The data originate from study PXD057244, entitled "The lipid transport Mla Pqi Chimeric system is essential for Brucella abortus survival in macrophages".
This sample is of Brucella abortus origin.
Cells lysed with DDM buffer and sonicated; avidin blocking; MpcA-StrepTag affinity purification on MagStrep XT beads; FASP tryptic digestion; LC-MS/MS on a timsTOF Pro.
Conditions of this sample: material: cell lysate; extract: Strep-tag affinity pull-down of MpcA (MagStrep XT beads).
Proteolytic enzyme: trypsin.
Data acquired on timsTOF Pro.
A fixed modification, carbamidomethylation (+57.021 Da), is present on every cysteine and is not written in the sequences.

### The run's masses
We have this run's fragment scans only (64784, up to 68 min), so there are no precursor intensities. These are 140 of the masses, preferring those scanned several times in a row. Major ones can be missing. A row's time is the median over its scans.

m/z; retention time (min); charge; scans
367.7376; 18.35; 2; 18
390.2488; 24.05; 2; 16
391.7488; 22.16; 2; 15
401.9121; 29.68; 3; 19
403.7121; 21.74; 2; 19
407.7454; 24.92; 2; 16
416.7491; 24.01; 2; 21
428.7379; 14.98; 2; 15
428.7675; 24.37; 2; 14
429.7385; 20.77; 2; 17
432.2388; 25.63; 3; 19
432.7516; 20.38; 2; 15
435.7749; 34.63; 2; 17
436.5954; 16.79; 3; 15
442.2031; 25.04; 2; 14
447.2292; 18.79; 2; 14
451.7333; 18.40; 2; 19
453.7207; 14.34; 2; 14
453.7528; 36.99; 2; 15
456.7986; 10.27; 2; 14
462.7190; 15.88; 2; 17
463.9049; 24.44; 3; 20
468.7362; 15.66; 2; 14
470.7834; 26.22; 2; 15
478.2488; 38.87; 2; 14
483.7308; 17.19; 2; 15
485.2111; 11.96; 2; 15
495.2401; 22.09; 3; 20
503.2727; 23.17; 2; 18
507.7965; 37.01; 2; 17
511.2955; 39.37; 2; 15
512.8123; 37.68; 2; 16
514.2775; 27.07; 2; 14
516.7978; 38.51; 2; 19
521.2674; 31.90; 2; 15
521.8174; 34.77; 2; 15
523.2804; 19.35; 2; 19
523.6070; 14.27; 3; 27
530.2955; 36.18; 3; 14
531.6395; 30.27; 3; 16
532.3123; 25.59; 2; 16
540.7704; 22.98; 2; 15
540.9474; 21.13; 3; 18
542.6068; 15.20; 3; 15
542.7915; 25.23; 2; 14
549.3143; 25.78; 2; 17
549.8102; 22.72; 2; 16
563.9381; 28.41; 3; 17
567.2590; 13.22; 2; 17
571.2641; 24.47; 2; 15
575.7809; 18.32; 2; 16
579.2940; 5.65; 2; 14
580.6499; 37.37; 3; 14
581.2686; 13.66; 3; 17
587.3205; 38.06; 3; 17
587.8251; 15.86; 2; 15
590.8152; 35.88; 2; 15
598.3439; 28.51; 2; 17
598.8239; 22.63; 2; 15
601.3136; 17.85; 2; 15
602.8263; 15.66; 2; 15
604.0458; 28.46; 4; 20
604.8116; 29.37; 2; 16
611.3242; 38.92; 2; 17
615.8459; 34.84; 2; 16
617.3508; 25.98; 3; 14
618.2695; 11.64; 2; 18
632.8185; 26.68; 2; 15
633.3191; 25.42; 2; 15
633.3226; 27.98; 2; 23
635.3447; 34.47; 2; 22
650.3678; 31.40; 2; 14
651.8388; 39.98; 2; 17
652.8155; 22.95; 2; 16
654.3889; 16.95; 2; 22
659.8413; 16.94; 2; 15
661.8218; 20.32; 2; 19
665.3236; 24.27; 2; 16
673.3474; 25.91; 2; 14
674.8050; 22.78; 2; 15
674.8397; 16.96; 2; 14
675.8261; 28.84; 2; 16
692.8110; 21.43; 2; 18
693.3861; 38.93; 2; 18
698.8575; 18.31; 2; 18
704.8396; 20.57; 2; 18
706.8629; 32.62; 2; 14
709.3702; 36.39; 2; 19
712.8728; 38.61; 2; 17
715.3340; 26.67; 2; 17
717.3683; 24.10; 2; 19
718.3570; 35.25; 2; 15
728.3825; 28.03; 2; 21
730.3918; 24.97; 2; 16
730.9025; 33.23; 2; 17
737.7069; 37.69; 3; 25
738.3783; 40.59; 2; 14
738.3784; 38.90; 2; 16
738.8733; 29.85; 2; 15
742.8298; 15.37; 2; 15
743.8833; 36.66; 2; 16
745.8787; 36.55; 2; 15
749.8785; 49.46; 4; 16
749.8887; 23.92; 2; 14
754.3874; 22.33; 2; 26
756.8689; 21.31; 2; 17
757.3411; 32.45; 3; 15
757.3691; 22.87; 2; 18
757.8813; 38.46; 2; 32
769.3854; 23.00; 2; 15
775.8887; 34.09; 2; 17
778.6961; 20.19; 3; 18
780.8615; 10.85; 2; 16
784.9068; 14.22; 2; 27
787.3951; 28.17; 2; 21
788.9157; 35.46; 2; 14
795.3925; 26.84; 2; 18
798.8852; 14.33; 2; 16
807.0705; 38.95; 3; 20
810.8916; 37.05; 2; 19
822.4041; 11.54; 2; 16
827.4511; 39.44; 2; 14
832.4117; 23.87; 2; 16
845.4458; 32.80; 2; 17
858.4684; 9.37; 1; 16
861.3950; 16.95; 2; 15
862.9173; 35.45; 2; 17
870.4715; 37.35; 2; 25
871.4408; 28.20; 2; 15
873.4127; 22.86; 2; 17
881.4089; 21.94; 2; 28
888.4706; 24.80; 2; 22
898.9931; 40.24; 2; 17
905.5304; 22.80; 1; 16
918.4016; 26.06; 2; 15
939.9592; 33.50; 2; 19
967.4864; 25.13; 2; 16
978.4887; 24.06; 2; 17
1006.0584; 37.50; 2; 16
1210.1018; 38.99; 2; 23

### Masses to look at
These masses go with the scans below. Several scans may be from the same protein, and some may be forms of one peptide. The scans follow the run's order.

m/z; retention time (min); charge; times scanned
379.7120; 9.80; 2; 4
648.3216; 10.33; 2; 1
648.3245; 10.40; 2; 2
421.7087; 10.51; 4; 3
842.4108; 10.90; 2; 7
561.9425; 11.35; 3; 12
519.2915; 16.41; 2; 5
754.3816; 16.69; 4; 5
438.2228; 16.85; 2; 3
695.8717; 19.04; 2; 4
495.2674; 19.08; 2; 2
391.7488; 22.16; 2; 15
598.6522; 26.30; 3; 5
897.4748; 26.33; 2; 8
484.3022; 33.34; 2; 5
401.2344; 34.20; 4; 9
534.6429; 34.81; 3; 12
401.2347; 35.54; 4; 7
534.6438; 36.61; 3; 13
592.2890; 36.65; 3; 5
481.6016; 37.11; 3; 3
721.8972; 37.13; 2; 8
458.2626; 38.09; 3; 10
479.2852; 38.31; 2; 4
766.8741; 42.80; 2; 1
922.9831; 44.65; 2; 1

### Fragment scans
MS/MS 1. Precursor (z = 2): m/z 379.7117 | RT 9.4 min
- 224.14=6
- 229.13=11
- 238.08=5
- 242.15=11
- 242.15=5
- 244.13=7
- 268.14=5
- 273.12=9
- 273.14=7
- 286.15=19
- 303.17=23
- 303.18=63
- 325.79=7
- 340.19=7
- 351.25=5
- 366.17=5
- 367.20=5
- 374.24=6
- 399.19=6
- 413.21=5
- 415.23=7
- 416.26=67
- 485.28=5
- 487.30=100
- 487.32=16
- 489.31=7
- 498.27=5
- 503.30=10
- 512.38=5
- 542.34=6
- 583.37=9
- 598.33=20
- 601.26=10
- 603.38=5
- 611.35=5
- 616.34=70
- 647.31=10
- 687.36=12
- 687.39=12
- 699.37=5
Peptide call: AAEALGAR, 99%
Fragment assignments:
y3 +GAR: 303.18
y4 +L: 416.26
y5 +A: 487.30
y6 +E: 616.34
y7 +A: 687.39
y2-NH3: 229.13
y3-NH3: 286.15
y6-H2O: 598.33
a3: 244.13

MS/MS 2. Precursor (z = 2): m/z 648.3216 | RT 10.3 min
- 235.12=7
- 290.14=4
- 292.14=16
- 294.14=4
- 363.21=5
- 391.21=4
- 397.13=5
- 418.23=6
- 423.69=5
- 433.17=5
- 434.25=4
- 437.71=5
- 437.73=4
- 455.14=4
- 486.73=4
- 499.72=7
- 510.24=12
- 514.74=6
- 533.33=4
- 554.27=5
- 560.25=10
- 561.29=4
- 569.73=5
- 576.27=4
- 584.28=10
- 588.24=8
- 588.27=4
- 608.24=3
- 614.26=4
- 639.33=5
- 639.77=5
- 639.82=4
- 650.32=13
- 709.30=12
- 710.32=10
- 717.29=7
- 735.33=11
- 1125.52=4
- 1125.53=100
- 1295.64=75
Peptide call: GLPGHVSDDDRK, 90%
Fragment assignments:
y3 +DRK: 418.23
y6 +SDD: 735.33
y9^2 +GHV: 514.74
y10 +P: 1125.53
y10-H2O^2: 554.27
p-NH3^2: 639.82
p: 1295.64
int(PGH): 292.14
int(PGHV): 391.21

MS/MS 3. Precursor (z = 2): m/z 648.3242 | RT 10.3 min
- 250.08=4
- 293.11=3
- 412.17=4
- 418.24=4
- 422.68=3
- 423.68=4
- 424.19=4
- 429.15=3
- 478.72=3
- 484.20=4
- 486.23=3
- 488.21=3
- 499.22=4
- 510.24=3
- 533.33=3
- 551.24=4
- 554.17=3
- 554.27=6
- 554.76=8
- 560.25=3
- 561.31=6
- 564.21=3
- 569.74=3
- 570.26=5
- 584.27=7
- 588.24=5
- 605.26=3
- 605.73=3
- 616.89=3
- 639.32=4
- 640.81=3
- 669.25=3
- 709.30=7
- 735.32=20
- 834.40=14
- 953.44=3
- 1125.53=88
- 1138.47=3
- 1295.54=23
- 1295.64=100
The same precursor as scan 2 and at about the same time. Shared peaks include scan 2's y3, y6 and y10.
Peptide call: GLPGHVSDDDRK, 90%
Fragment assignments:
y3 +DRK: 418.24
y6 +SDD: 735.32
y7 +V: 834.40
y8^2 +H: 486.23
y10 +PG: 1125.53
b6: 561.31
y8-H2O: 953.44
y10-H2O^2: 554.27
y10-NH3^2: 554.76
b10-H2O^2: 488.21
p-H2O^2: 639.32

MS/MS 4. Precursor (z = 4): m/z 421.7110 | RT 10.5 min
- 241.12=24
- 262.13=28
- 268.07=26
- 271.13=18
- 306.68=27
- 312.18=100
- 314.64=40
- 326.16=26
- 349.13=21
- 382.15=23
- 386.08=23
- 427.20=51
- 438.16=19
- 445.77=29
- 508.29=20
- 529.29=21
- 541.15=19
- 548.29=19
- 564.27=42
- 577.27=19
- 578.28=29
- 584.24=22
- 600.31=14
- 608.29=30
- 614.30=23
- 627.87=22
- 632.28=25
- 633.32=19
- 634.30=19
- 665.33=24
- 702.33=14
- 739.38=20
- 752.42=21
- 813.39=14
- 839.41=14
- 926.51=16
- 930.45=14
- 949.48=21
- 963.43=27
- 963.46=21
Peptide call: AGQVDHIYVHHDHR, 90%
Fragment assignments:
y2 +HR: 312.18
y3 +D: 427.20
y4 +H: 564.27
y7 +YVH: 963.46
b6: 608.29

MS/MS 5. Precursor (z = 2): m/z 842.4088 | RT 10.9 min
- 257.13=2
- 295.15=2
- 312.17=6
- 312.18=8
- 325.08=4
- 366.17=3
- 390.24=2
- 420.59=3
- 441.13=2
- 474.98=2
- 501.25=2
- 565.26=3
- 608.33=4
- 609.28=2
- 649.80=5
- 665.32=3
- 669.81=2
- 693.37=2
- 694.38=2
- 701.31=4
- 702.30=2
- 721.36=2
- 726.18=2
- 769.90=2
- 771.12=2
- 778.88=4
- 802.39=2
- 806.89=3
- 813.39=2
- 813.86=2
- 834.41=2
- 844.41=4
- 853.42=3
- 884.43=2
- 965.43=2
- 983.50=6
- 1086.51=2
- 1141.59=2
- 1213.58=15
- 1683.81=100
Peptide call: AGQVDHIYVHHDHR, 99%
Fragment assignments:
y2 +HR: 312.18
y5 +HHD: 701.31
y9: 1213.58
y13^2: 806.89
b3 +AGQ: 257.13
b7: 721.36
b8 +Y: 884.43
b9 +V: 983.50
y2-NH3: 295.15
a7: 693.37
p: 1683.81

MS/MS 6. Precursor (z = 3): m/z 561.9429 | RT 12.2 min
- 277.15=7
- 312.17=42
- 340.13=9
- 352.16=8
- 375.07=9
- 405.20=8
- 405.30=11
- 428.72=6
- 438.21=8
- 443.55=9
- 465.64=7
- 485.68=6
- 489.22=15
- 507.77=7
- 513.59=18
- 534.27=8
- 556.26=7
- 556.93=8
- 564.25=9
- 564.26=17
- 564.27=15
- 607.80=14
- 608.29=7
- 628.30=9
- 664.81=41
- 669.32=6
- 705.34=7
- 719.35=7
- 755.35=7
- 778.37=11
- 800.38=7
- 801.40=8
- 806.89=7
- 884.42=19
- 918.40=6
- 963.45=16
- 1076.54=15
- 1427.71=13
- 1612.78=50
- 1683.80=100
Same neutral mass as scan 5, in a different charge state. Recurring here: that scan's b8, y2 and y13^2.
Peptide call: AGQVDHIYVHHDHR, 99%
Fragment assignments:
y2 +HR: 312.17
y4 +HD: 564.26
y6 +VH: 800.38
y7 +Y: 963.45
y8 +I: 1076.54
y10^2 +DH: 664.81
y11 +V: 1427.71
y12^2 +Q: 778.37
y13 +G: 1612.78
y13^2: 806.89
b6: 608.29
b8 +IY: 884.42
b13^2: 755.35
y11-H2O^2: 705.34
p-NH3^3: 556.26
p: 1683.80
int(VDH): 352.16

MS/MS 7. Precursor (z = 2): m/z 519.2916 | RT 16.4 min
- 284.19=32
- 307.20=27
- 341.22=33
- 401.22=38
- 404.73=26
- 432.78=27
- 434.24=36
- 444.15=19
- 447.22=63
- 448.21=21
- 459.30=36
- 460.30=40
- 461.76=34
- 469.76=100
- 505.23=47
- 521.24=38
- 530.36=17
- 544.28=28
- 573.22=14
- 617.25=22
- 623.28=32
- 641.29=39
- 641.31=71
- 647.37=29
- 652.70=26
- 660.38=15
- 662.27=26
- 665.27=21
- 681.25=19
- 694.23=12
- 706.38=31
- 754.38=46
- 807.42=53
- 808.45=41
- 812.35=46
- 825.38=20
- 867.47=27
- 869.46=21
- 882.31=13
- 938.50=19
Peptide call: no peptide assigned

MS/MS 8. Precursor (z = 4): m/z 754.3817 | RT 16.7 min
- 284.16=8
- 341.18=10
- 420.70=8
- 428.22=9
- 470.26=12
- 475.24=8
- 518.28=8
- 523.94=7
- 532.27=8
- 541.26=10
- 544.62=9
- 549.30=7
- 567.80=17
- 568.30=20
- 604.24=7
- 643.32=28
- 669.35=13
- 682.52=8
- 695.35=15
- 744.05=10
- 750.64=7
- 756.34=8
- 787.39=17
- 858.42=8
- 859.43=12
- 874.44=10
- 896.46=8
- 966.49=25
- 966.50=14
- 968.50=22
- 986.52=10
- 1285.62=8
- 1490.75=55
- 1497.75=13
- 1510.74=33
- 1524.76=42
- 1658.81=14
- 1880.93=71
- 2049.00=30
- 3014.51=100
Peptide call: KPDEAKPEAPAPSATPAAPSDKAPEKPTTD, 90%
Fragment assignments:
y7: 787.39
y8 +A: 858.42
y9 +K: 986.52
y12 +PSD: 1285.62
y12^2: 643.32
y15 +PAA: 1524.76
y19: 1880.93
y21 +PA: 2049.00
b3 +KPD: 341.18
b5 +EA: 541.26
b6 +K: 669.35
b9 +PEA: 966.49
b10^2 +P: 532.27
b11^2 +A: 567.80
b14^2 +PSA: 695.35
b15 +T: 1490.75
b17 +PA: 1658.81
y9-H2O: 968.50
b9-NH3^2: 475.24
p: 3014.51
b11^2+i: 568.30

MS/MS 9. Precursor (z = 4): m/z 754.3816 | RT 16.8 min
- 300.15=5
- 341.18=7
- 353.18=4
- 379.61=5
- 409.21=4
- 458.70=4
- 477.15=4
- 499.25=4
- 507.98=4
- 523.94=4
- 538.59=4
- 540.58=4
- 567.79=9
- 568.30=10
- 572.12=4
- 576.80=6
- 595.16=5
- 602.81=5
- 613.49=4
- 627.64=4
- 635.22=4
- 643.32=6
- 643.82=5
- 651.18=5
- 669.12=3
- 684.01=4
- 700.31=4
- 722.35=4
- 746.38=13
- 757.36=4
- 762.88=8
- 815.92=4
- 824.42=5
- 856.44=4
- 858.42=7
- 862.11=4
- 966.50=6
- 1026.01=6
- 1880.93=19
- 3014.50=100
Same precursor as scan 8 and at about the same time. The peaks in common include that scan's b3, b9, b11^2, y8, y12^2 and y19.
Peptide call: KPDEAKPEAPAPSATPAAPSDKAPEKPTTD, 60%
Fragment assignments:
y8: 858.42
y12^2: 643.32
y15^2 +PAA: 762.88
y19: 1880.93
y19^3: 627.64
y29^4: 722.35
b3 +KPD: 341.18
b9: 966.50
b11^2 +PA: 567.79
b18-H2O^2: 856.44
p: 3014.50
int(PTT): 300.15
int(PAPS): 353.18
b11^2+i: 568.30

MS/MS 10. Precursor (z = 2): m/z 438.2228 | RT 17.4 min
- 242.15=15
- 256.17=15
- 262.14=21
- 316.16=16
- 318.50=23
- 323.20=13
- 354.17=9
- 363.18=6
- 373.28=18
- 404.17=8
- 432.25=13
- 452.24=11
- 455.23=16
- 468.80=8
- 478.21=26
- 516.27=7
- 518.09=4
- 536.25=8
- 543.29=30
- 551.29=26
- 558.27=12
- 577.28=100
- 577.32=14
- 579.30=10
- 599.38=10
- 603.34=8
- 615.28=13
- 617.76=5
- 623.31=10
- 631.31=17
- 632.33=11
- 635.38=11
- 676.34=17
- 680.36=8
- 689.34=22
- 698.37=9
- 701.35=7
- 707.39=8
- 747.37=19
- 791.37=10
Peptide call: GAAVVDMGR, 99%
Fragment assignments:
y3 +MGR: 363.18
y4 +D: 478.21
y5 +V: 577.28
y6 +V: 676.34
y7 +A: 747.37
int(AAV): 242.15

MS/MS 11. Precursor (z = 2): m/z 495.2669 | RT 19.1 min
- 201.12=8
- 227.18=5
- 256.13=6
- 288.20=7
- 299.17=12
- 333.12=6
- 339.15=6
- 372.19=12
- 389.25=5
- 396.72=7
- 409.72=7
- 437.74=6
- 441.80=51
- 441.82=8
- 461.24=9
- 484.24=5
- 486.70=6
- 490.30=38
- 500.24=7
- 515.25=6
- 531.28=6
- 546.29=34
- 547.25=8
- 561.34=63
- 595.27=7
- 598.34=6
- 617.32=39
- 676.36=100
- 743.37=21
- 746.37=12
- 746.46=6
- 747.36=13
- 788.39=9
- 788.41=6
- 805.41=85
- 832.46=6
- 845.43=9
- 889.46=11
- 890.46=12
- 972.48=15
Peptide call: ALEDATTIR, 99%
Fragment assignments:
y2 +IR: 288.20
y3 +T: 389.25
y4 +T: 490.30
y5 +A: 561.34
y6 +D: 676.36
y7 +E: 805.41
b5: 500.24

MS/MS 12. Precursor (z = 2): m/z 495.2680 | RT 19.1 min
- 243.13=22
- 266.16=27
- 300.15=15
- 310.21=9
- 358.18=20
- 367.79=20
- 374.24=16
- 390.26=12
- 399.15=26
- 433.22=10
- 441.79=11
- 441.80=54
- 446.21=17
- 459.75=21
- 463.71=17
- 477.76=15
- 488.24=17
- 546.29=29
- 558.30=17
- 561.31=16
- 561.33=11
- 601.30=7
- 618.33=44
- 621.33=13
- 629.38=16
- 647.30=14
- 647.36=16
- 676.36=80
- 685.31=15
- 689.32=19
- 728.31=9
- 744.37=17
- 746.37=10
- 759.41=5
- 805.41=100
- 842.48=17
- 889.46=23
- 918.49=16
Same precursor as scan 11 and at about the same time. Recurring here: scan 11's y5, y6 and y7.
Peptide call: ALEDATTIR, 95%
Fragment assignments:
y5: 561.33
y6 +D: 676.36
y7 +E: 805.41
y8 +L: 918.49
y8^2: 459.75

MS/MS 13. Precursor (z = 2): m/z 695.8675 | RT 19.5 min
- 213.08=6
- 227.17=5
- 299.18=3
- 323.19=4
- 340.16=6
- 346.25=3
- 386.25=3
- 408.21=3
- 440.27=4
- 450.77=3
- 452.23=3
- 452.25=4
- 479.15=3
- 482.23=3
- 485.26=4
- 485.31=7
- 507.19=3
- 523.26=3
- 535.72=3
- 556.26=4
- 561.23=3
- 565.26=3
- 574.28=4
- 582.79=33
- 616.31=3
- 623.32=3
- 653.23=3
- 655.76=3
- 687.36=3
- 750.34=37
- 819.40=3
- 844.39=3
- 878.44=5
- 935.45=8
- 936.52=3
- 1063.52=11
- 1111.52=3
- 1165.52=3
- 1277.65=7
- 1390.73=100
Peptide call: LITQGKPSDEFR, 99%
Fragment assignments:
y6: 750.34
y7 +K: 878.44
y8 +G: 935.45
y9 +Q: 1063.52
y10^2 +T: 582.79
y11 +I: 1277.65
b2 +LI: 227.17
y9-H2O^2: 523.26
p-NH3^2: 687.36
p: 1390.73

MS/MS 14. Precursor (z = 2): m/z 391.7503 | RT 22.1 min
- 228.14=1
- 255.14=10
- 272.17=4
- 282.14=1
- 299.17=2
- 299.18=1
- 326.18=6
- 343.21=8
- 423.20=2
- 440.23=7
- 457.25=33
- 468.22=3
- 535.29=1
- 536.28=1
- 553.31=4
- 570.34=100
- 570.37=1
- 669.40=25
Peptide call: LVLNAPR, 99%
Fragment assignments:
y2 +PR: 272.17
y3 +A: 343.21
y4 +N: 457.25
y5 +L: 570.34
y6 +V: 669.40
y2-NH3: 255.14
y3-NH3: 326.18
y4-NH3: 440.23
y5-NH3: 553.31
int(LN): 228.14
int(LNA): 299.17

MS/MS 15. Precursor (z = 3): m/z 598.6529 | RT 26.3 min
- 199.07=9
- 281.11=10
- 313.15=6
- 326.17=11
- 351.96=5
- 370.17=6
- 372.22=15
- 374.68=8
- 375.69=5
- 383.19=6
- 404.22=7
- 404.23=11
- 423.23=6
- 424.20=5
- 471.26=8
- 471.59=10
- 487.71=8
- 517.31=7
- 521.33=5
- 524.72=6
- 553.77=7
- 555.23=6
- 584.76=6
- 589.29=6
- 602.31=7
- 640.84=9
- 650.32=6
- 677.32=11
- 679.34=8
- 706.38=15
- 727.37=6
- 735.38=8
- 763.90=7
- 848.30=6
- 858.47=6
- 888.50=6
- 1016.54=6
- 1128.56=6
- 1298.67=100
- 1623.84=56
Peptide call: GLPDIPGQSAADATKPAGK, 90%
Fragment assignments:
y4: 372.22
y9: 858.47
y11 +SA: 1016.54
y14 +PGQ: 1298.67
y15^2 +I: 706.38
y16^2 +D: 763.90
y17 +P: 1623.84
b4: 383.19
y14-H2O^2: 640.84
int(LPD): 326.17
int(PGQS): 370.17

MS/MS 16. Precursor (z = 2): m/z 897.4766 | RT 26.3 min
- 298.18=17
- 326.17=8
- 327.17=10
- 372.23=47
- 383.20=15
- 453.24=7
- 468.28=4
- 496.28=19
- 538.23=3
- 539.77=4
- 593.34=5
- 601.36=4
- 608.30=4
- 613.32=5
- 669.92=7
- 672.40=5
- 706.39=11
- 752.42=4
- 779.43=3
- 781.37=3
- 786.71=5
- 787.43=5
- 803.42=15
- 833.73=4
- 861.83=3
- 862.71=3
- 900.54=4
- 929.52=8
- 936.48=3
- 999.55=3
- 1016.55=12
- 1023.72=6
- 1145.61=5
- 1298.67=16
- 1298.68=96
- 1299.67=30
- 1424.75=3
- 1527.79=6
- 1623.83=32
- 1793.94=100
The same neutral mass as scan 15, at another charge and at about the same time. Recurring here: that scan's b4, y4, y11, y14 and y17.
Peptide call: GLPDIPGQSAADATKPAGK, 99%
Fragment assignments:
y4: 372.23
y6 +TK: 601.36
y7 +A: 672.40
y8 +D: 787.43
y11 +SAA: 1016.55
y14 +PGQ: 1298.67
y17 +PDI: 1623.83
b4: 383.20
b5 +I: 496.28
b6 +P: 593.34
b10: 936.48
y17-H2O^2: 803.42
p: 1793.94
int(LPD): 326.17
int(PDIPGQ): 608.30

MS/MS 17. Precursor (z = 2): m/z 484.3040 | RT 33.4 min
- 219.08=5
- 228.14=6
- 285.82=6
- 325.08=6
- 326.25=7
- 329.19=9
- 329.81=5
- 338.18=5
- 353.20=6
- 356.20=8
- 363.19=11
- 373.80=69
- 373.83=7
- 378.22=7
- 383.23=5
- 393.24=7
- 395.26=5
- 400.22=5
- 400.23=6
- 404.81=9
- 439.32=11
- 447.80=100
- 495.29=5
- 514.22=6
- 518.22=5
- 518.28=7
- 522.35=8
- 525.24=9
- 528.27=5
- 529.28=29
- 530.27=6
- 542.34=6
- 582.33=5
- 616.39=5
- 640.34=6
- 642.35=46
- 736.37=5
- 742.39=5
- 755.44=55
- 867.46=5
Peptide call: VLLLEAGPR, 99%
Fragment assignments:
y3 +GPR: 329.19
y4 +A: 400.23
y5 +E: 529.28
y6 +L: 642.35
y7 +L: 755.44
y7^2: 378.22
b3 +VLL: 326.25

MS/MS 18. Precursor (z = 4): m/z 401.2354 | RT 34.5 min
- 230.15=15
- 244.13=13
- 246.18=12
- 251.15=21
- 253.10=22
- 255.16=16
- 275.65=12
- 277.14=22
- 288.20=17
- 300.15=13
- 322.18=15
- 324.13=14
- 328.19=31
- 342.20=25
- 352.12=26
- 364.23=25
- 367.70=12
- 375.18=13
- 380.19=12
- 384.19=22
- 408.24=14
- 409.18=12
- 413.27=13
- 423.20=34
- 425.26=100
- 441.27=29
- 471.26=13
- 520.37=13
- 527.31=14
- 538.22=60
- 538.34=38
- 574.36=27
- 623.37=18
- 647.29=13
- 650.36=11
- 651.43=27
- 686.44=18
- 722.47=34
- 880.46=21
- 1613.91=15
Peptide call: TKDHAVDIALLHLR, 99%
Fragment assignments:
y2 +LR: 288.20
y3 +H: 425.26
y4 +L: 538.34
y5 +L: 651.43
y6 +A: 722.47
b2 +TK: 230.15
b5^2 +DHA: 277.14
b7^2 +VD: 384.19
b8 +I: 880.46
y3-NH3: 408.24
b7-H2O^2: 375.18
int(DIA): 300.15
int(VDI): 328.19
int(LLH): 364.23
int(DHAV): 423.20

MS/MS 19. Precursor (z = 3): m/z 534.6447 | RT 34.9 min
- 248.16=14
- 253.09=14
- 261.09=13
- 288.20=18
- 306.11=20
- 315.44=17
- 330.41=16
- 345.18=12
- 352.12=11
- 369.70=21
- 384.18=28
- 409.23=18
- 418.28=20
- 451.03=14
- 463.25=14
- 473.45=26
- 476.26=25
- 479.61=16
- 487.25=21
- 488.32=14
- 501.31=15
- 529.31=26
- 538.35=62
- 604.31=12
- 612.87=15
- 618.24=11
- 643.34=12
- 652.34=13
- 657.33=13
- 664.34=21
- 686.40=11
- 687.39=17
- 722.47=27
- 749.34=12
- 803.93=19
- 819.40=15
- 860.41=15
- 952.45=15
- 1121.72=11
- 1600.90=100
Same neutral mass as scan 18, in a different charge state and at about the same time. The peaks in common include that scan's b7^2, y2, y4 and y6.
Peptide call: TKDHAVDIALLHLR, 99%
Fragment assignments:
y2 +LR: 288.20
y4 +LH: 538.35
y6 +AL: 722.47
y7^2 +I: 418.28
b3 +TKD: 345.18
b6 +HAV: 652.34
b7^2 +D: 384.18
b9^2 +IA: 476.26

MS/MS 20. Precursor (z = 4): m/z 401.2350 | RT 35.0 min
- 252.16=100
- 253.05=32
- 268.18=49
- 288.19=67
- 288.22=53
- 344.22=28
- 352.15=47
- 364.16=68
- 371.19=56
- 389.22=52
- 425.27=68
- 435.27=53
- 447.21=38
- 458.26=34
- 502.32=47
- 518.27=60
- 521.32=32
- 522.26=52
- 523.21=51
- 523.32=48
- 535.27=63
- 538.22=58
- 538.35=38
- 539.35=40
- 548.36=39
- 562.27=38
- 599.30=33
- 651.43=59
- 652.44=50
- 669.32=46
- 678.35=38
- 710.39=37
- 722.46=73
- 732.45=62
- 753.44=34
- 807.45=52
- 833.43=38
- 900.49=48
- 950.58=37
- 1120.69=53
The same precursor as scan 18. Shared peaks include that scan's y3, y4, y5 and y6.
Peptide call: TKDHAVDIALLHLR, 99%
Fragment assignments:
y3 +HLR: 425.27
y4 +L: 538.35
y5 +L: 651.43
y6 +A: 722.46
y8 +DI: 950.58
y10 +AV: 1120.69
y12^3 +DH: 458.26
y4-NH3: 521.32
b5-H2O: 535.27

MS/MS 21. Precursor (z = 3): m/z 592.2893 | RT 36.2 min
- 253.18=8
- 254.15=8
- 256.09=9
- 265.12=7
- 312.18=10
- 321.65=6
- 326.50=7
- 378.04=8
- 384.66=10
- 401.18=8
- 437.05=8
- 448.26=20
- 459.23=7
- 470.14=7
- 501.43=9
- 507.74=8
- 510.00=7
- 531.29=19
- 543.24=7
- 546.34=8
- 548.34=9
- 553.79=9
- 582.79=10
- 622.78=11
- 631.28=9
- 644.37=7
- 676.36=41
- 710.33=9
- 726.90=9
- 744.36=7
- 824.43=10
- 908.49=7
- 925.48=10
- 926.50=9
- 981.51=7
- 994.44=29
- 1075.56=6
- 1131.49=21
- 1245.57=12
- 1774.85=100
Peptide call: RPDDFYAEHLLQDR, 90%
Fragment assignments:
y4: 531.29
y5 +L: 644.37
y8 +AEH: 981.51
b5: 631.28
b8 +YAE: 994.44
b9 +H: 1131.49
b10^2 +L: 622.78
y3-NH3: 401.18
p: 1774.85

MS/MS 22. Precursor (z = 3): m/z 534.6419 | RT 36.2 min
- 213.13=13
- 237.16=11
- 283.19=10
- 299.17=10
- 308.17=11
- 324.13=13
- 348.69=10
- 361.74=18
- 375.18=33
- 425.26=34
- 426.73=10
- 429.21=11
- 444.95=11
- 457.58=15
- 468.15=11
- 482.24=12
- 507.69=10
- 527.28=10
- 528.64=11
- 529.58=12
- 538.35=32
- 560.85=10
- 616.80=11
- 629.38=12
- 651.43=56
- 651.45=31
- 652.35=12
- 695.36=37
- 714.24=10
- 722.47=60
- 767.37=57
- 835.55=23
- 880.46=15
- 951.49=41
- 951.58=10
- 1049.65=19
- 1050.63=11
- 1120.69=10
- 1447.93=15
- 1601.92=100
The same neutral mass as scan 20, in a different charge state. Recurring here: that scan's y3, y4, y5, y6 and y10.
Peptide call: TKDHAVDIALLHLR, 99%
Fragment assignments:
y3 +HLR: 425.26
y3^2: 213.13
y4 +L: 538.35
y5 +L: 651.43
y6 +A: 722.47
y6^2: 361.74
y7 +I: 835.55
y9 +VD: 1049.65
y10 +A: 1120.69
y10^2: 560.85
y11^2 +H: 629.38
b4: 482.24
b6 +AV: 652.35
b7 +D: 767.37
b8 +I: 880.46
b9 +A: 951.49
b7-H2O^2: 375.18
p-H2O^3: 528.64
p: 1601.92
int(HAV): 308.17

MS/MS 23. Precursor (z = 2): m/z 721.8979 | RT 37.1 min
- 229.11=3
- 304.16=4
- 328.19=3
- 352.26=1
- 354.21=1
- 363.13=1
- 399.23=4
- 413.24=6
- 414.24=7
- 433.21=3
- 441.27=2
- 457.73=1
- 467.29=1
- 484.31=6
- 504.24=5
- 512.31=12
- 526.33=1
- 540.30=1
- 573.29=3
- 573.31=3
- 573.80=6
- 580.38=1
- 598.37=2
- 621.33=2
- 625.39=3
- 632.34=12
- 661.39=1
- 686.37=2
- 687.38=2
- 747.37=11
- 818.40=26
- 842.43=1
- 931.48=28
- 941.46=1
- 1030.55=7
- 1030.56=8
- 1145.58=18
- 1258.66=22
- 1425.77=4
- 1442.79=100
Peptide call: ALIDVLADKAEER, 99%
Fragment assignments:
y2 +ER: 304.16
y3 +E: 433.21
y4 +A: 504.24
y5 +K: 632.34
y6 +D: 747.37
y7 +A: 818.40
y8 +L: 931.48
y9 +V: 1030.55
y10 +D: 1145.58
y10^2: 573.29
y11 +I: 1258.66
y12^2 +L: 686.37
b4: 413.24
b5 +V: 512.31
b6 +L: 625.39
y8-NH3^2: 457.73
y11-NH3^2: 621.33
a5: 484.31
p: 1442.79
int(IDV): 328.19
int(DVLA): 399.23
int(LIDV): 441.27

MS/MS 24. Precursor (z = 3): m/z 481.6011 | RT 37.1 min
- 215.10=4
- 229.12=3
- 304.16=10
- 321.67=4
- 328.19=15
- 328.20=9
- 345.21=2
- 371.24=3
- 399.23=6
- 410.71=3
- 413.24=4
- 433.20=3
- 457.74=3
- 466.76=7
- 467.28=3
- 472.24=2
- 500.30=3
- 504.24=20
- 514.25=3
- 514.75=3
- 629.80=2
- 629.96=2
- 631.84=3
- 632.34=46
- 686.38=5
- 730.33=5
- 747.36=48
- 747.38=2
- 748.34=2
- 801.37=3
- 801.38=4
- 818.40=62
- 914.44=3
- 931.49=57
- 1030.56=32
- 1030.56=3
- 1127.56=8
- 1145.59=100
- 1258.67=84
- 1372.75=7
The same neutral mass as scan 23, in a different charge state and at about the same time. Shared peaks include scan 23's y5, y6, y7, y8, y9, y10, y11 and y12^2.
Peptide call: ALIDVLADKAEER, 99%
Fragment assignments:
y2 +ER: 304.16
y3 +E: 433.20
y4 +A: 504.24
y5 +K: 632.34
y6 +D: 747.36
y7 +A: 818.40
y8 +L: 931.49
y9 +V: 1030.56
y10 +D: 1145.59
y11 +I: 1258.67
y12^2 +L: 686.38
b4: 413.24
y6-NH3: 730.33
y7-NH3: 801.37
y8-NH3: 914.44
y8-NH3^2: 457.74
y10-H2O: 1127.56
int(DV): 215.10
int(ID): 229.12
int(IDV): 328.19
int(DVLA): 399.23

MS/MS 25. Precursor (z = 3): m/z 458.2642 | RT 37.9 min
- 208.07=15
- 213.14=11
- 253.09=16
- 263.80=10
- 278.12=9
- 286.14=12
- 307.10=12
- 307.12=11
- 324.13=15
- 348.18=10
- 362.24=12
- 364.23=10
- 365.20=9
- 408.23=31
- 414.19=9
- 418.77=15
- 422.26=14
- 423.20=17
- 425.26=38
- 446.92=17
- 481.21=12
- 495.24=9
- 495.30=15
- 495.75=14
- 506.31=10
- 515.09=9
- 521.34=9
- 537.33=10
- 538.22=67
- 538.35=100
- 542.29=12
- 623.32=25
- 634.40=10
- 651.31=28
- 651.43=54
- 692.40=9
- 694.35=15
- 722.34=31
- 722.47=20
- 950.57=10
Against scan 22, the neutral mass is about 229.13 Da lighter. Recurring here: scan 22's y3, y3^2, y4, y5 and y6. Shifted by that mass: that scan's b7 to 538.22 (b5 here), b9 to 722.34 (b7 here).
Peptide call: DHAVDIALLHLR, 99%
Fragment assignments:
y3 +HLR: 425.26
y3^2: 213.14
y4 +L: 538.35
y5 +L: 651.43
y6 +A: 722.47
y8 +DI: 950.57
b2 +DH: 253.09
b3 +A: 324.13
b4 +V: 423.20
b5 +D: 538.22
b6 +I: 651.31
b7 +A: 722.34
y3-NH3: 408.23
y5-NH3: 634.40
a7: 694.35

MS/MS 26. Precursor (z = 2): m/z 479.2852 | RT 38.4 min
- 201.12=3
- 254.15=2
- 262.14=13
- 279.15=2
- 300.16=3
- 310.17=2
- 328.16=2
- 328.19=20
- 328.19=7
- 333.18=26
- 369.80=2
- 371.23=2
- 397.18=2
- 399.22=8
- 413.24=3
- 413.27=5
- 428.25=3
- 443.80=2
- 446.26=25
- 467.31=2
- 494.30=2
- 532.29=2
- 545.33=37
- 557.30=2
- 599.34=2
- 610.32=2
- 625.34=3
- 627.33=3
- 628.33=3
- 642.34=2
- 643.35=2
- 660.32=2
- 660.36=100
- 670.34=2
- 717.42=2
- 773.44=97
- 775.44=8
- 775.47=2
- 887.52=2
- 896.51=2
Relative to scan 23, this peptide measures about 485.23 Da lighter. Recurring here: that scan's b4. Shifted by that mass: that scan's y6 to 262.14 (y2 here), y7 to 333.18 (y3 here), y8 to 446.26 (y4 here), y9 to 545.33 (y5 here), y10 to 660.36 (y6 here).
Peptide call: ALIDVLADK, 99%
Fragment assignments:
y2 +DK: 262.14
y3 +A: 333.18
y4 +L: 446.26
y5 +V: 545.33
y6 +D: 660.36
y7 +I: 773.44
b4: 413.24
y4-H2O: 428.25
y6-H2O: 642.34
b5-H2O: 494.30
int(LAD): 300.16
int(IDV): 328.19

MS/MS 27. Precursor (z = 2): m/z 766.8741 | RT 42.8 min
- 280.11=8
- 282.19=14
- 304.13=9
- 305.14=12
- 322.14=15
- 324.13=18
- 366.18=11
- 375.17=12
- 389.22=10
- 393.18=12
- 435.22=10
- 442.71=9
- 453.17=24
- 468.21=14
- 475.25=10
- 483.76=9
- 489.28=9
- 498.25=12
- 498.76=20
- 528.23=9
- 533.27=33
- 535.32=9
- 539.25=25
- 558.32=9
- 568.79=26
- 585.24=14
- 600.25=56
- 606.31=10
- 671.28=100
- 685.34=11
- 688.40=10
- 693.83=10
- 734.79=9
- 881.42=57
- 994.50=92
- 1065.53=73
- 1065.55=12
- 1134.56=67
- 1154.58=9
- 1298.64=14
Peptide call: DAHEFAPLLASYAQ, 99%
Fragment assignments:
y4: 468.21
y5 +A: 539.25
b3 +DAH: 324.13
b4 +E: 453.17
b5 +F: 600.25
b6 +A: 671.28
b8 +PL: 881.42
b9 +L: 994.50
b10 +A: 1065.53
b10^2: 533.27
b13^2 +SYA: 693.83
b11-H2O: 1134.56
int(ASY-H2O): 304.13
int(ASY): 322.14
int(ASYA): 393.18
int(LASY): 435.22

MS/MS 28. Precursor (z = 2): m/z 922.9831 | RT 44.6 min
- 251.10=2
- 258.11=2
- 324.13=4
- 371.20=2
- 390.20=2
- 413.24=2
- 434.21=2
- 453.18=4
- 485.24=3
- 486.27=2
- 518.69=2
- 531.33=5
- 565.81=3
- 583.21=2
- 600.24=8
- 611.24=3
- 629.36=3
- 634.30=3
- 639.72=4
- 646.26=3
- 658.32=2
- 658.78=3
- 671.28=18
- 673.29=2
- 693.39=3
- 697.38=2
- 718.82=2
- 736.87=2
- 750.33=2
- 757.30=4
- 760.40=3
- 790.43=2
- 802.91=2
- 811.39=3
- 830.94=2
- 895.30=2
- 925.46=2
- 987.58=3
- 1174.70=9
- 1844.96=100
Compared with scan 27, the neutral mass is about 312.22 Da heavier. Recurring here: scan 27's b3, b4, b5 and b6.
Peptide call: DAHEFAPLLASYAQALK, 90%
Fragment assignments:
y6: 693.39
y11: 1174.70
b3 +DAH: 324.13
b4 +E: 453.18
b5 +F: 600.24
b6 +A: 671.28
b12^2: 658.32
b7-H2O: 750.33
p: 1844.96

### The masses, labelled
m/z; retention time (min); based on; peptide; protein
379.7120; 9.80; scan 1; AAEALGAR; Acetyltransferase, GNAT family (Q57AZ1)
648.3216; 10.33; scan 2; GLPGHVSDDDRK; Uncharacterized protein (Q57DS7)
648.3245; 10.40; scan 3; GLPGHVSDDDRK; Uncharacterized protein (Q57DS7)
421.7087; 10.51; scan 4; AGQVDHIYVHHDHR; Acetyltransferase, GNAT family (Q57AZ1)
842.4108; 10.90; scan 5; AGQVDHIYVHHDHR; Acetyltransferase, GNAT family (Q57AZ1)
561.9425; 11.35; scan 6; AGQVDHIYVHHDHR; Acetyltransferase, GNAT family (Q57AZ1)
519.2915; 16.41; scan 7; unknown; -
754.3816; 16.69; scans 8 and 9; KPDEAKPEAPAPSATPAAPSDKAPEKPTTD; TPR domain protein (Q57EW3)
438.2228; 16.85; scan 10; GAAVVDMGR; NADH:ubiquinone reductase (non-electrogenic) (Q577N8)
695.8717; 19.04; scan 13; LITQGKPSDEFR; NADH:ubiquinone reductase (non-electrogenic) (Q577N8)
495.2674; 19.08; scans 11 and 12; ALEDATTIR; NADH:ubiquinone reductase (non-electrogenic) (Q577N8)
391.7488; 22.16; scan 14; LVLNAPR; Acetyltransferase, GNAT family (Q57AZ1)
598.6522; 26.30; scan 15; GLPDIPGQSAADATKPAGK; TPR domain protein (Q57EW3)
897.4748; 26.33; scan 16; GLPDIPGQSAADATKPAGK; TPR domain protein (Q57EW3)
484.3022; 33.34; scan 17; VLLLEAGPR; NADH:ubiquinone reductase (non-electrogenic) (Q577N8)
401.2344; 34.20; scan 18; TKDHAVDIALLHLR; Acetyltransferase, GNAT family (Q57AZ1)
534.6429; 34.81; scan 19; TKDHAVDIALLHLR; Acetyltransferase, GNAT family (Q57AZ1)
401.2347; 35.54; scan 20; TKDHAVDIALLHLR; Acetyltransferase, GNAT family (Q57AZ1)
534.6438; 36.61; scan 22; TKDHAVDIALLHLR; Acetyltransferase, GNAT family (Q57AZ1)
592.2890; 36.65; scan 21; RPDDFYAEHLLQDR; Acetyltransferase, GNAT family (Q57AZ1)
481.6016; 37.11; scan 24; ALIDVLADKAEER; Acetyltransferase, GNAT family (Q57AZ1)
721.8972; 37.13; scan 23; ALIDVLADKAEER; Acetyltransferase, GNAT family (Q57AZ1)
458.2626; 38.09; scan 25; DHAVDIALLHLR; Acetyltransferase, GNAT family (Q57AZ1)
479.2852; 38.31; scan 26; ALIDVLADK; Acetyltransferase, GNAT family (Q57AZ1)
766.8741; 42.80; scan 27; DAHEFAPLLASYAQ; Acetyltransferase, GNAT family (Q57AZ1)
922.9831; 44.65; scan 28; DAHEFAPLLASYAQALK; Acetyltransferase, GNAT family (Q57AZ1)

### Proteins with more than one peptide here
- Scans 1, 4, 5, 6, 14, 18, 19, 20, 21, 22, 23, 24, 25, 26, 27 and 28: 10 peptides of Acetyltransferase, GNAT family (BruAb1_1881, Q57AZ1). These scans cover residues 2-32, 38-59, 82-95, 102-114 and 119-125 of its 152 residues.
- Scans 8, 15 and 16: 2 peptides of TPR domain protein (BruAb1_0425, Q57EW3). These scans cover residues 573-621 of its 621 residues. Scan 9 may belong here too.
- Scans 10, 11, 12, 13 and 17: 4 peptides of NADH:ubiquinone reductase (non-electrogenic) (BruAb2_0744, Q577N8). These scans cover residues 129-137, 200-208, 359-367 and 413-424 of its 424 residues.